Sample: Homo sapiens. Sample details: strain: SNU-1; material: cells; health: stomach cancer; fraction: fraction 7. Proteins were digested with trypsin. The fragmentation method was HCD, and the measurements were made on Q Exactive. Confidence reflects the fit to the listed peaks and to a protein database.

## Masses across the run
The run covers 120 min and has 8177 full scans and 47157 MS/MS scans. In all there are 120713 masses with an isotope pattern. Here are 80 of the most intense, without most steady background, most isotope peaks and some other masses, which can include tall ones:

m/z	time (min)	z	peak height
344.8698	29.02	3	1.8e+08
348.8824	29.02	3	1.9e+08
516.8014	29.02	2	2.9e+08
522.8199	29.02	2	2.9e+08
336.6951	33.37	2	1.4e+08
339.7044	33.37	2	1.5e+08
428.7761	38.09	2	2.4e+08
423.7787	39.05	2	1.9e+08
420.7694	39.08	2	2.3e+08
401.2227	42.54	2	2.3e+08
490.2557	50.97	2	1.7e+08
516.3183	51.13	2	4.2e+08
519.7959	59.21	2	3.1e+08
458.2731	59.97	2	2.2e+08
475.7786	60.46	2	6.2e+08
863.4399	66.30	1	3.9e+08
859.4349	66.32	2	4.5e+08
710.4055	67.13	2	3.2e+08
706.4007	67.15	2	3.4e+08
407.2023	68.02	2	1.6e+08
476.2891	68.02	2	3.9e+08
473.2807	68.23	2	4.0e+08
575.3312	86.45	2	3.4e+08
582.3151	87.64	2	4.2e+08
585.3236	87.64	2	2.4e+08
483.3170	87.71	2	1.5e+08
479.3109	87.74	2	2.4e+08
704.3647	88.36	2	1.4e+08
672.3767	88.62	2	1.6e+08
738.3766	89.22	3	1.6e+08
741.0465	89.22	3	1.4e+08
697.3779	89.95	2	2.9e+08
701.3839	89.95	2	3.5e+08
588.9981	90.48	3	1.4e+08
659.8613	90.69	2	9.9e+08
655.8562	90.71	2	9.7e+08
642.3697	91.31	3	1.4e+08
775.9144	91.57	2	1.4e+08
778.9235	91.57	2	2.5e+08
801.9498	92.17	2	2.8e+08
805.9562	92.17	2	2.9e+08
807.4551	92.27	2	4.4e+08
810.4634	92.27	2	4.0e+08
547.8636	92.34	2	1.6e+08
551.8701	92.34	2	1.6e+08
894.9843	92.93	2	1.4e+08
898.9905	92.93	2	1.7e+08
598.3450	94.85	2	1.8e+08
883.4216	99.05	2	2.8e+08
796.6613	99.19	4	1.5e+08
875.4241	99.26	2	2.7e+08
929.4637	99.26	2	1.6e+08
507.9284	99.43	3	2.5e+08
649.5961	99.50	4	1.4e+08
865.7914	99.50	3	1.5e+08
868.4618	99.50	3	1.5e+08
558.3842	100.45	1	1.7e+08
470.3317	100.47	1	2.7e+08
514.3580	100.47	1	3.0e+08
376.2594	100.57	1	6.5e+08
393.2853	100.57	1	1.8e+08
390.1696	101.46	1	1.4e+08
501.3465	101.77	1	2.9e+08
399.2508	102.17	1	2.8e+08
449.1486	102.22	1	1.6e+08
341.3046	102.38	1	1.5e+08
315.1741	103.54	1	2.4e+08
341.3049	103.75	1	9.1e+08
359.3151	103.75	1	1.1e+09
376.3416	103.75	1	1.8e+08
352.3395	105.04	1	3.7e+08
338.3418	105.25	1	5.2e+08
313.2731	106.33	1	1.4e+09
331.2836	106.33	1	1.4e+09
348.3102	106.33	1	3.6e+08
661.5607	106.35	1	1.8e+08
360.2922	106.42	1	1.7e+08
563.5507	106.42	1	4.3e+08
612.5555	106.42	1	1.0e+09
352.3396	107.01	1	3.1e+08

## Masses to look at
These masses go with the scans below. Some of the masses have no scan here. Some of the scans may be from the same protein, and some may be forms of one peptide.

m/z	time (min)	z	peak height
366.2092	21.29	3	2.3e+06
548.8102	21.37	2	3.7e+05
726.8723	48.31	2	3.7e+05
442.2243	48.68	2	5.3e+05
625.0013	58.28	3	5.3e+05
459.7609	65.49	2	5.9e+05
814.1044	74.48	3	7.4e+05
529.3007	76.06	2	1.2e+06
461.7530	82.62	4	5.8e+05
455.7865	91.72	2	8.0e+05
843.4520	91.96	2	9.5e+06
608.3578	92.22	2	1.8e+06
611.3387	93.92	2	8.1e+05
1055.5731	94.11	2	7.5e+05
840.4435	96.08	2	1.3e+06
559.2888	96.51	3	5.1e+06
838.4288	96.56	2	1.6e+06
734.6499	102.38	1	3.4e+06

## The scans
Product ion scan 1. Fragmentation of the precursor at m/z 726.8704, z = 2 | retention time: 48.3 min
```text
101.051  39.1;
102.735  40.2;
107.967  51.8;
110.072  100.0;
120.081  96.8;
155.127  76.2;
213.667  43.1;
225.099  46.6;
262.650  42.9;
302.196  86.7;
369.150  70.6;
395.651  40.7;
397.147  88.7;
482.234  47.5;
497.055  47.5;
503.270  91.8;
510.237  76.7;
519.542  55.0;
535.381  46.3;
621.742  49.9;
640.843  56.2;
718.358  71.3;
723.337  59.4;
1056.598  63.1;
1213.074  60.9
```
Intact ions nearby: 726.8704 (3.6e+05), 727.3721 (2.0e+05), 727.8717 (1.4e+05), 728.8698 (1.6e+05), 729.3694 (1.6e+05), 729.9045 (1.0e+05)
Best hit: GDSHLNVQVSNFK(+8) (prob. 99%)
What each peak is:
y1: 155.127
y2: 302.196
y4: 503.270
y9: 1056.598
y11²⁺: 640.843
b4: 397.147
b5: 510.237
b7: 723.337
a4: 369.150
a5: 482.234
precursor-NH3²⁺: 718.358
SH internal: 225.099
immonium H: 110.072
immonium F: 120.081

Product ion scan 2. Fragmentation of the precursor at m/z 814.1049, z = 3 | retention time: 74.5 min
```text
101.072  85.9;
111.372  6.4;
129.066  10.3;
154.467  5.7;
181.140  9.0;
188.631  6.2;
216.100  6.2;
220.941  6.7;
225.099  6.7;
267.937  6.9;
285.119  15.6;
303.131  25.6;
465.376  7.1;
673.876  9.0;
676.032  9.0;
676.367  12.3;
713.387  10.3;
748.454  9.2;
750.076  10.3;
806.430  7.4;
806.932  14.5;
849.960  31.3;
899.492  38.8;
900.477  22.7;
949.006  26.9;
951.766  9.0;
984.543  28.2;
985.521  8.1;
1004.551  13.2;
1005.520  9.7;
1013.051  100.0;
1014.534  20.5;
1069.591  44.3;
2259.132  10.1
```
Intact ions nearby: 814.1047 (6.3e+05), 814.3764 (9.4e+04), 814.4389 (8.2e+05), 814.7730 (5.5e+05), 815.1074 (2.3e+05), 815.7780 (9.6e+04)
Best hit: SSQIGAVVSHQSSVIPDR(+6)EYLR(+6) (prob. 90%)
What each peak is:
y1: 181.140
y5: 748.454
y11²⁺: 673.876
y13²⁺: 806.430
y14²⁺: 849.960
y15²⁺: 899.492
y16²⁺: 949.006
y17²⁺: 984.543
y18²⁺: 1013.051
y19²⁺: 1069.591
b3: 303.131
y18-NH3²⁺: 1004.551
b3-H2O: 285.119
GA internal: 129.066
SQ internal: 216.100
SH internal: 225.099
immonium Q: 101.072

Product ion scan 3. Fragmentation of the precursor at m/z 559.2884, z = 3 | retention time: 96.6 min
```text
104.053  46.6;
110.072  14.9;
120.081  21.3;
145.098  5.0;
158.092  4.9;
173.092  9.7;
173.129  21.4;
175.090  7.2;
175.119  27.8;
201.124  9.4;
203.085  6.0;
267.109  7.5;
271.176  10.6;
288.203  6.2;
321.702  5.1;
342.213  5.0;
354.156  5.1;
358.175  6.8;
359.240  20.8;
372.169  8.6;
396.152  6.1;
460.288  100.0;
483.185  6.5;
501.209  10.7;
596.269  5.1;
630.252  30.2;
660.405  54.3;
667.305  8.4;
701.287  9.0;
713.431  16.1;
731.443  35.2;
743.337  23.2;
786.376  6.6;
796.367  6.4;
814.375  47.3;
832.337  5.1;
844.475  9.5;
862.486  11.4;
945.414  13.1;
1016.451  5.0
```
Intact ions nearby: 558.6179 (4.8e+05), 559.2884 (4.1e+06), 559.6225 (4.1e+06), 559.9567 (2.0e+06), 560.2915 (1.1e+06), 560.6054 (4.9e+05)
Best hit: FSHEEIAMATVTALR (prob. 99%)
What each peak is:
y1: 175.119
y2: 288.203
y3: 359.240
y4: 460.288
y6: 660.405
y7: 731.443
y8: 862.486
b3: 372.169
b4: 501.209
b5: 630.252
b6: 743.337
b7: 814.375
b8: 945.414
b9: 1016.451
y1-NH3: 158.092
y2-NH3: 271.176
y3-NH3: 342.213
y6-H2O²⁺: 321.702
y7-H2O: 713.431
y8-H2O: 844.475
b3-H2O: 354.156
b7-H2O: 796.367
a7: 786.376
AT-CO internal: 145.098
AT internal: 173.092
TV-CO internal: 173.129
AM-CO internal: 175.090
TV internal: 201.124
AM internal: 203.085
HE internal: 267.109
HEE internal: 396.152
SHEE internal: 483.185
immonium M: 104.053
immonium H: 110.072
immonium F: 120.081

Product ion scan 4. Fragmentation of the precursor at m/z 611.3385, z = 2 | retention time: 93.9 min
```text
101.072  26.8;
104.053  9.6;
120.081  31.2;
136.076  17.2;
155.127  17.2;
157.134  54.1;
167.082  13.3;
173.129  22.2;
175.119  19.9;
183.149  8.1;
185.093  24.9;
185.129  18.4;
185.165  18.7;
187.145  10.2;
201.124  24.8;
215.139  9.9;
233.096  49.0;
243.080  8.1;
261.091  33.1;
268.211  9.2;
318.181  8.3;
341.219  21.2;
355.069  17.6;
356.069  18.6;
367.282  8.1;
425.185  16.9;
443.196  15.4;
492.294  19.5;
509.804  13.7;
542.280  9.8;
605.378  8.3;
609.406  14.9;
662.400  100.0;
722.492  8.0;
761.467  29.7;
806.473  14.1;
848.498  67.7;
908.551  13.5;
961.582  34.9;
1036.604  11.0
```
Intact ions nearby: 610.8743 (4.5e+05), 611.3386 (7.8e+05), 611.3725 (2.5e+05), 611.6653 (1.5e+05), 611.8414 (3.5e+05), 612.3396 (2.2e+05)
Best hit: EMLSVGLGFLR (prob. 99%)
What each peak is:
y1: 175.119
y4: 492.294
y5: 605.378
y6: 662.400
y7: 761.467
y8: 848.498
y9: 961.582
b2: 261.091
b2-H2O: 243.080
b4-H2O: 443.196
a2: 233.096
LS-CO internal: 173.129
LS internal: 201.124
LGF internal: 318.181
immonium M: 104.053
immonium F: 120.081

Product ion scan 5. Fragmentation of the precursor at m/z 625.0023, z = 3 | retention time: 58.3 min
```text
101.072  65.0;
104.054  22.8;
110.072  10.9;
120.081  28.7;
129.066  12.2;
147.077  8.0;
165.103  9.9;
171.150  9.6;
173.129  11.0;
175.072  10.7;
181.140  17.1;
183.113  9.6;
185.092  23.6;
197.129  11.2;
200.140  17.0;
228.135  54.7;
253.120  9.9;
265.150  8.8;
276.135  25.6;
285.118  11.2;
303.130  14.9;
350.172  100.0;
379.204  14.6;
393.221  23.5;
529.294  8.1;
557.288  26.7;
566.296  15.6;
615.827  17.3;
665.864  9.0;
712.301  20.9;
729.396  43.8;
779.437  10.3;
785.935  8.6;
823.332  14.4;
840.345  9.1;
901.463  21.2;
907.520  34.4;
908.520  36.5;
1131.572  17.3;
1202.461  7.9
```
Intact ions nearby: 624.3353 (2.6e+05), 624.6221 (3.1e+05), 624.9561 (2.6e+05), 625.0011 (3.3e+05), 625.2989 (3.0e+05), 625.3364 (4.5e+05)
Relative to scan 2, this peptide measures about 567.31 Da lighter. The peaks in common include that scan's b3 and y1. Shifted by that mass, divided by the ion's charge: scan 2's y14²⁺ to 566.296 (y10²⁺ here), y15²⁺ to 615.827 (y11²⁺ here), y18²⁺ to 729.396 (y14²⁺ here), y19²⁺ to 785.935 (y15²⁺ here).
Best hit: SSQIGAVVSHQSSVIPDR(+6) (prob. 90%)
What each peak is:
y1: 181.140
y3: 393.221
y7: 779.437
y10: 1131.572
y10²⁺: 566.296
y11²⁺: 615.827
y14²⁺: 729.396
y15²⁺: 785.935
b2: 175.072
b3: 303.130
y10-H2O²⁺: 557.288
b3-H2O: 285.118
a2: 147.077
GAV internal: 228.135
immonium Q: 101.072
immonium H: 110.072

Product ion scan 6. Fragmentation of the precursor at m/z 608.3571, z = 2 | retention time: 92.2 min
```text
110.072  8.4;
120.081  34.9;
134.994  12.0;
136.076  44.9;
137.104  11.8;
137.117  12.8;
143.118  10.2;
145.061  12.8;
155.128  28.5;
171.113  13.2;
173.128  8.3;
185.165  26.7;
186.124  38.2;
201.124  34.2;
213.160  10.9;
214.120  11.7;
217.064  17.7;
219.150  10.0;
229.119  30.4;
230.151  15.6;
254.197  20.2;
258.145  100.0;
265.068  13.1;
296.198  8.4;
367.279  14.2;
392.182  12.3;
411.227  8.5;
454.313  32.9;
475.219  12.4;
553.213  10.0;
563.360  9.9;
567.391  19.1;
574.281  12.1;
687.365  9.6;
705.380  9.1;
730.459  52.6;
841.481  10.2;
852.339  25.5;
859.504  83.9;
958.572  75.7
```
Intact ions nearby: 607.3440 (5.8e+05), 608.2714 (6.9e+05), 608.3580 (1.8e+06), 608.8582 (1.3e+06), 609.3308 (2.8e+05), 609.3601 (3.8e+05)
Best hit: SGIVEYLSLVK(+8) (prob. 99%)
What each peak is:
y1: 155.128
y2: 254.197
y3: 367.279
y4: 454.313
y5: 567.391
y6: 730.459
y7: 859.504
y8: 958.572
b2: 145.061
b3: 258.145
y1-H2O: 137.117
a3: 230.151
GI-CO internal: 143.118
GI internal: 171.113
LS-CO internal: 173.128
IV-CO internal: 185.165
LS internal: 201.124
IV internal: 213.160
VE internal: 229.119
VEY internal: 392.182
immonium Y: 136.076

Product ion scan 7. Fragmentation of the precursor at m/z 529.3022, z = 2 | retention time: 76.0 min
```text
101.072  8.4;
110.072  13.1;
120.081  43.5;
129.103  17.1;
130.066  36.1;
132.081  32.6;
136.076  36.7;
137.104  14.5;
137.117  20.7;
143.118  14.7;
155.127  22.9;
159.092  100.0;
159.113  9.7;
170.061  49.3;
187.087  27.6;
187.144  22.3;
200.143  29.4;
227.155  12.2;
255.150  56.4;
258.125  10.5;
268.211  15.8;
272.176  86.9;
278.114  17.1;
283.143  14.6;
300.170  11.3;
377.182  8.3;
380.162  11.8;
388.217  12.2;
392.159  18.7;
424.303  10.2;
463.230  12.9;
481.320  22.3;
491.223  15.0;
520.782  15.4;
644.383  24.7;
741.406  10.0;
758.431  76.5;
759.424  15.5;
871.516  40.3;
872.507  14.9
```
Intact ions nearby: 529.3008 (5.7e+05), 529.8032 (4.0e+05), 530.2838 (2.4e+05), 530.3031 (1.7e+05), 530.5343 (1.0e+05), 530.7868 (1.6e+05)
Best hit: WLNYGGVIK(+8) (prob. 99%)
What each peak is:
y1: 155.127
y2: 268.211
y4: 424.303
y5: 481.320
y6: 644.383
y7: 758.431
y8: 871.516
b2: 300.170
y1-H2O: 137.117
y7-NH3: 741.406
a2: 272.176
precursor-NH3²⁺: 520.782
NY internal: 278.114
YGGV internal: 377.182
NYGG internal: 392.159
immonium Y: 136.076
immonium W: 159.092

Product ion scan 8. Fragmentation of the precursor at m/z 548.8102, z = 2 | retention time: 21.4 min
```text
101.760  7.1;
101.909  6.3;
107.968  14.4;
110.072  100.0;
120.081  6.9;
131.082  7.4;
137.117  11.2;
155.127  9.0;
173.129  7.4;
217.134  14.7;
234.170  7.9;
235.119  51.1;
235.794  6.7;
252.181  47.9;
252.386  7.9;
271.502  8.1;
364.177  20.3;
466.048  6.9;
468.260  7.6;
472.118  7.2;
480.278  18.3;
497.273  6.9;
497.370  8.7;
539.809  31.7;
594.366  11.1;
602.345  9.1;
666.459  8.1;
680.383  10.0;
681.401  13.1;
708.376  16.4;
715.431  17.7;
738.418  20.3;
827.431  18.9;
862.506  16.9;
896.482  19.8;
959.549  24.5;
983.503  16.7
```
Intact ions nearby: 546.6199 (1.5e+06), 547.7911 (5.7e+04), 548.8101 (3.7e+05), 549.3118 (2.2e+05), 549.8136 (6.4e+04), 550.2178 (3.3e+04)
Best hit: HPFIVNHPK(+8) (prob. 99%)
What each peak is:
y1: 155.127
y2: 252.181
y5: 602.345
y6: 715.431
y7: 862.506
y8: 959.549
y8²⁺: 480.278
b2: 235.119
b6: 708.376
y1-H2O: 137.117
y2-H2O: 234.170
b3-H2O: 364.177
b7-H2O: 827.431
a6: 680.383
precursor-H2O²⁺: 539.809
immonium H: 110.072
immonium F: 120.081

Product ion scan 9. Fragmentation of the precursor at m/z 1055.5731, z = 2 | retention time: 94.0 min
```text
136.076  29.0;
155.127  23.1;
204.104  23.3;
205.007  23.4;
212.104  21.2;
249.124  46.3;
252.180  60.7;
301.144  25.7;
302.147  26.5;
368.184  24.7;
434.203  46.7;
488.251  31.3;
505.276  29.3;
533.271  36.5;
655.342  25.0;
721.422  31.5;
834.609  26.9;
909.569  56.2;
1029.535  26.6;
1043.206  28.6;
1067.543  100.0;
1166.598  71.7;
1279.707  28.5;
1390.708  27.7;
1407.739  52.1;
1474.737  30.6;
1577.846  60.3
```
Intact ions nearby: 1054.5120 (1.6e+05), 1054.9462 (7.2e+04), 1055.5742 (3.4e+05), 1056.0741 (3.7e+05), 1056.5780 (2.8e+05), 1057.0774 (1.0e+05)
Best hit: FTANVGIQIVGDDLTVTNPK(+8) (prob. 90%)
What each peak is:
y1: 155.127
y2: 252.180
y10: 1067.543
y11: 1166.598
y12: 1279.707
y13: 1407.739
y15: 1577.846
b2: 249.124
b4: 434.203
b5: 533.271
y13-NH3: 1390.708
b3-H2O: 302.147
a5: 505.276
NP internal: 212.104

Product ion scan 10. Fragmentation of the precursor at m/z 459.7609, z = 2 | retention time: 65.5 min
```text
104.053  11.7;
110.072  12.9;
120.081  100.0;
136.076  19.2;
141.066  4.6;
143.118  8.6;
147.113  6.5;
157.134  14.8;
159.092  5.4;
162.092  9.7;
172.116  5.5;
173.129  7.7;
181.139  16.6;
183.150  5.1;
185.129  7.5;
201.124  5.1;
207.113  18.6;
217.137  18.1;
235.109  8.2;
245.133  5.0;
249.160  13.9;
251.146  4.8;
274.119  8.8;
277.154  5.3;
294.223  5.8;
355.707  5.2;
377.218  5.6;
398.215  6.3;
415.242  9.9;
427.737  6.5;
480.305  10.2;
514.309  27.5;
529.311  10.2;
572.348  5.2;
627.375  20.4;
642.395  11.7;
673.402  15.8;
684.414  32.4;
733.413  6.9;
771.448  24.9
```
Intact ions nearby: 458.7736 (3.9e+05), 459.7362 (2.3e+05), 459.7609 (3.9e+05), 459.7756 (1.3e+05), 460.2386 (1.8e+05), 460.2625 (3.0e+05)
Best hit: FSGIVFSR(+6) (prob. 99%)
What each peak is:
y1: 181.139
y3: 415.242
y4: 514.309
y6: 684.414
y7: 771.448
b2: 235.109
y2-NH3: 251.146
y3-NH3: 398.215
y7-H2O²⁺: 377.218
b3-H2O: 274.119
a2: 207.113
immonium F: 120.081

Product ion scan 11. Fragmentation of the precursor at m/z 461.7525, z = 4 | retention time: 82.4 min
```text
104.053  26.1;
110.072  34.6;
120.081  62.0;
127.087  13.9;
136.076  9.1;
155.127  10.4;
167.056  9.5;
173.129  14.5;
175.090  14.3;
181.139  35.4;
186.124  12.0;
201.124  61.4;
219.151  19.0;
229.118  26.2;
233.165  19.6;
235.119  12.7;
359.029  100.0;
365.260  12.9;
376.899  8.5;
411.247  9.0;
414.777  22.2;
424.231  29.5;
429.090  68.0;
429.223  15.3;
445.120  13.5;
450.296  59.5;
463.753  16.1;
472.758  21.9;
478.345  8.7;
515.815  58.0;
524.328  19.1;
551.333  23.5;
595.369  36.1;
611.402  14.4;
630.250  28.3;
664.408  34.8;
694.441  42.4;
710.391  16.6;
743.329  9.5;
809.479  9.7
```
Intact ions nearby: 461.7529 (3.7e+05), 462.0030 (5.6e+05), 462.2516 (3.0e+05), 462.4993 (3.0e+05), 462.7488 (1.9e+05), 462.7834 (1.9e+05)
Best hit: FSHEEIAMATVTALR(+6)R(+6) (prob. 90%)
What each peak is:
y1: 181.139
y7²⁺: 414.777
y8²⁺: 450.296
y9²⁺: 515.815
y10²⁺: 551.333
b5: 630.250
b6: 743.329
y5-NH3: 611.402
immonium M: 104.053
immonium H: 110.072
immonium F: 120.081

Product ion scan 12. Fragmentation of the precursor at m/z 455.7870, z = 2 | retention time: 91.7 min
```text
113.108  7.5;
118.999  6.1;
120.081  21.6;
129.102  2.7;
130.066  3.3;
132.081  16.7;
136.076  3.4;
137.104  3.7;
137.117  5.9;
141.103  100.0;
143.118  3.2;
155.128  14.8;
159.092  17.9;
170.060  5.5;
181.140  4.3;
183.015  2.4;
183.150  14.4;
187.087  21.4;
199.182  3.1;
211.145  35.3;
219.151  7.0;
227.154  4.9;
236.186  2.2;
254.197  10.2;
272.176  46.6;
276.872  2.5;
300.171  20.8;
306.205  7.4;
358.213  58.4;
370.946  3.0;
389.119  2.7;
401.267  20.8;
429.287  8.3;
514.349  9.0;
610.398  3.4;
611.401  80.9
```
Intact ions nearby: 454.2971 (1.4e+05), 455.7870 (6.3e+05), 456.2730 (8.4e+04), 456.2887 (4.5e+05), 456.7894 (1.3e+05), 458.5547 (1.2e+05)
Best hit: LWPLFVK(+8) (prob. 98%)
What each peak is:
y1: 155.128
y2: 254.197
y3: 401.267
y4: 514.349
y5: 611.401
y5²⁺: 306.205
b2: 300.171
y1-H2O: 137.117
y2-H2O: 236.186
a2: 272.176
PL-CO internal: 183.150
PL internal: 211.145
PLF internal: 358.213
immonium F: 120.081
immonium W: 159.092

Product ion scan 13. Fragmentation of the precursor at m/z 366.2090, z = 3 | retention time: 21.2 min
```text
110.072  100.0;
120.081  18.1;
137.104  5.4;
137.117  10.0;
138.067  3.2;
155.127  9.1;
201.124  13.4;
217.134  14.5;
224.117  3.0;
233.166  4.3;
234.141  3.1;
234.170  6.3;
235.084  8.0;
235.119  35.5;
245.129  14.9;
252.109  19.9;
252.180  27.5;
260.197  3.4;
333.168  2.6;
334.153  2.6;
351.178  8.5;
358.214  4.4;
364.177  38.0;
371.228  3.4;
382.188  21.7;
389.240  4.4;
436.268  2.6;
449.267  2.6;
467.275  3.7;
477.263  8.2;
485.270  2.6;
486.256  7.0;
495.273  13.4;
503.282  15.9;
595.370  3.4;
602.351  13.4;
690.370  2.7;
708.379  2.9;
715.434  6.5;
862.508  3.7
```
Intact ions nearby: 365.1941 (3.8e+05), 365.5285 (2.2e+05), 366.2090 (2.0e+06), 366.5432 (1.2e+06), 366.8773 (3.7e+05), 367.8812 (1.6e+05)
Same neutral mass as scan 8, at another charge and at about the same time. The peaks in common include that scan's b2, b6, y1, y2, y5, y6 and y7.
Best hit: HPFIVNHPK(+8) (prob. 99%)
What each peak is:
y1: 155.127
y2: 252.180
y3: 389.240
y4: 503.282
y5: 602.351
y6: 715.434
y7: 862.508
b2: 235.119
b3: 382.188
b4: 495.273
b6: 708.379
y1-H2O: 137.117
y2-H2O: 234.170
y3-H2O: 371.228
y4-H2O: 485.270
y4-NH3: 486.256
b3-H2O: 364.177
b4-H2O: 477.263
b6-H2O: 690.370
a4: 467.275
PF-CO internal: 217.134
NH-CO internal: 224.117
PF internal: 245.129
NH internal: 252.109
VNH internal: 351.178
PFI internal: 358.214
immonium H: 110.072
immonium F: 120.081

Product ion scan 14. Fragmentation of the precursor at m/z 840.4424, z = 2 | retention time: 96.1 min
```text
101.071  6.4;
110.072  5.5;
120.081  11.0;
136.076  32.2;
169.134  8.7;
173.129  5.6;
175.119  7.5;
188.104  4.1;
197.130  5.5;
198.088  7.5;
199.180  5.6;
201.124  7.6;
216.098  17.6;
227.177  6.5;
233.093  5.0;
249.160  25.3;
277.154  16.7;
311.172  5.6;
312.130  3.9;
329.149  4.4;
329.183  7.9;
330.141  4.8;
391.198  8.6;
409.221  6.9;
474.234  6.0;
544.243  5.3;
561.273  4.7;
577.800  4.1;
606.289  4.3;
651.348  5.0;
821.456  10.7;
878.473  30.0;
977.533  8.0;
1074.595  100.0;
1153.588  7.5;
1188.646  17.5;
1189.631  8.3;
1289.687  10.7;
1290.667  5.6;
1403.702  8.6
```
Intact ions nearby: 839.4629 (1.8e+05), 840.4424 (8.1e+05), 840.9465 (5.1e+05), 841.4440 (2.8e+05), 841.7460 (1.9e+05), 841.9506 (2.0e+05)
Best hit: YLNTNPVGGLLEYAR (prob. 99%)
What each peak is:
y1: 175.119
y3: 409.221
y5: 651.348
y7: 821.456
y8: 878.473
y9: 977.533
y10: 1074.595
y11: 1188.646
y12: 1289.687
b2: 277.154
b3: 391.198
b5: 606.289
b4-H2O: 474.234
a2: 249.160
PV-CO internal: 169.134
NT-CO internal: 188.104
PV internal: 197.130
NT-H2O internal: 198.088
LL-CO internal: 199.180
NT internal: 216.098
LL internal: 227.177
NPV internal: 311.172
NTN-H2O internal: 312.130
LNT internal: 329.183
NTN internal: 330.141
immonium Y: 136.076

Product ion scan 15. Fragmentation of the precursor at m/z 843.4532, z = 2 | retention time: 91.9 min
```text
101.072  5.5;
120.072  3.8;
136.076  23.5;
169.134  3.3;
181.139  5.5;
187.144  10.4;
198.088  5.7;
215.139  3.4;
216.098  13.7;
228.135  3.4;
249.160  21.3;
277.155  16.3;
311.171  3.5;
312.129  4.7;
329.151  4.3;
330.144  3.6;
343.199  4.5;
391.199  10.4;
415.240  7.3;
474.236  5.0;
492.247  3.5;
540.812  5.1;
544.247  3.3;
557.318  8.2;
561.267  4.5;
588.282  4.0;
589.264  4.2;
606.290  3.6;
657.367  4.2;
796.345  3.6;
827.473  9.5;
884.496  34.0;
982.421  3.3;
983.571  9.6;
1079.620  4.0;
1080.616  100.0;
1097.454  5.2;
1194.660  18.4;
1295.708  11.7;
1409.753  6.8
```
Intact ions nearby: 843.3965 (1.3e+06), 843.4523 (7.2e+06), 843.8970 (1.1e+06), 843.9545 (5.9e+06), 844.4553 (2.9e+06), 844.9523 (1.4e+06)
Relative to scan 14, this peptide measures about 6.02 Da heavier. The peaks in common include scan 14's b2, b3 and b5. Shifted by that mass: scan 14's y1 to 181.139, y3 to 415.240, y5 to 657.367, y7 to 827.473, y8 to 884.496.
Best hit: YLNTNPVGGLLEYAR(+6) (prob. 99%)
What each peak is:
y1: 181.139
y3: 415.240
y5: 657.367
y7: 827.473
y8: 884.496
y9: 983.571
y10: 1080.616
y10²⁺: 540.812
y11: 1194.660
y12: 1295.708
y13: 1409.753
b2: 277.155
b3: 391.199
b4: 492.247
b5: 606.290
b4-H2O: 474.236
b5-H2O: 588.282
b5-NH3: 589.264
a2: 249.160
NT-H2O internal: 198.088
NT internal: 216.098
LN internal: 228.135
NPV internal: 311.171
NTN-H2O internal: 312.129
NTN internal: 330.144
immonium Y: 136.076

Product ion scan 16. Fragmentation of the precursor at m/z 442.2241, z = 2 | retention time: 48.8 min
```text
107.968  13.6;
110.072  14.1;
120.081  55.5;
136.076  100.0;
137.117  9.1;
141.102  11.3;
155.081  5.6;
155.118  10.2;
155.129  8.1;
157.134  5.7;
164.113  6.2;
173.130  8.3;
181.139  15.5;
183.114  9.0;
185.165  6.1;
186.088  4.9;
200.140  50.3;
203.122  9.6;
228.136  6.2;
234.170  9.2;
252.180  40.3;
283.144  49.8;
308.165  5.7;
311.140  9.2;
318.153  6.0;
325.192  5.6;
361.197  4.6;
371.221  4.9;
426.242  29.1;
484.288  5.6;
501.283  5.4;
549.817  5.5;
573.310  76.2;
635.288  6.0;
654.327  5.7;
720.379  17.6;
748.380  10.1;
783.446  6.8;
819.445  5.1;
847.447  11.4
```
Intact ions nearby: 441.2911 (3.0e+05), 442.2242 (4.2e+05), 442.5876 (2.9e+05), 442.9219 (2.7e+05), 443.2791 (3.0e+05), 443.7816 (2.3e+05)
Best hit: YFFTGSR(+6) (prob. 99%)
What each peak is:
y1: 181.139
y3: 325.192
y4: 426.242
y5: 573.310
y6: 720.379
b2: 311.140
y1-NH3: 164.113
y3-NH3: 308.165
a2: 283.144
immonium F: 120.081
immonium Y: 136.076

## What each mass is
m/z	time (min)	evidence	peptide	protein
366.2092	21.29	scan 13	HPFIVNHPK(+8)	ADAR
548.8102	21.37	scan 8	HPFIVNHPK(+8)	ADAR
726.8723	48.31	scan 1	GDSHLNVQVSNFK(+8)	MTDH
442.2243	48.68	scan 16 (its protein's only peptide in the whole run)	YFFTGSR(+6)	ELP2 (rests on one peptide)
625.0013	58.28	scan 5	SSQIGAVVSHQSSVIPDR(+6)	PNPO
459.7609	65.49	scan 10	FSGIVFSR(+6)	AACS
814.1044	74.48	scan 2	SSQIGAVVSHQSSVIPDR(+6)EYLR(+6)	PNPO
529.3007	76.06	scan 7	WLNYGGVIK(+8)	PRIM1
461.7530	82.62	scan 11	FSHEEIAMATVTALR(+6)R(+6)	ALDOA
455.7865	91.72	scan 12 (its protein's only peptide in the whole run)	LWPLFVK(+8)	RIF1 (rests on one peptide)
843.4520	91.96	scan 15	YLNTNPVGGLLEYAR(+6)	ADAR
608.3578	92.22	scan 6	SGIVEYLSLVK(+8)	PRIM1
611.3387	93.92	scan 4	EMLSVGLGFLR	MTDH
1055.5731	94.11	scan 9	FTANVGIQIVGDDLTVTNPK(+8)	ENO2
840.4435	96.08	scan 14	YLNTNPVGGLLEYAR	ADAR
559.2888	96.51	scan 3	FSHEEIAMATVTALR	ALDOA
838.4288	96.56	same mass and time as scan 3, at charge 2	FSHEEIAMATVTALR	ALDOA
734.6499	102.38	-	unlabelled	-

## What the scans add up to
- Scans 1 and 4: 2 peptides of Protein LYRIC (MTDH, Q86UE4). These scans cover residues 23-33 and 249-261 of its 582 residues.
- Scans 2 and 5: 2 peptides of Pyridoxine-5'-phosphate oxidase (PNPO, Q9NVS9). These scans cover residues 164-185 of its 261 residues.
- Scans 3 and 11: 2 peptides of Fructose-bisphosphate aldolase A (ALDOA, P04075). These scans cover residues 244-259 of its 364 residues.
- Scans 6 and 7: 2 peptides of DNA primase small subunit (PRIM1, P49642). These scans cover residues 29-37 and 183-193 of its 420 residues.
- Scans 8, 13, 14 and 15: 2 peptides of Double-stranded RNA-specific adenosine deaminase (ADAR, P55265). These scans cover residues 722-736 and 1097-1105 of its 1226 residues.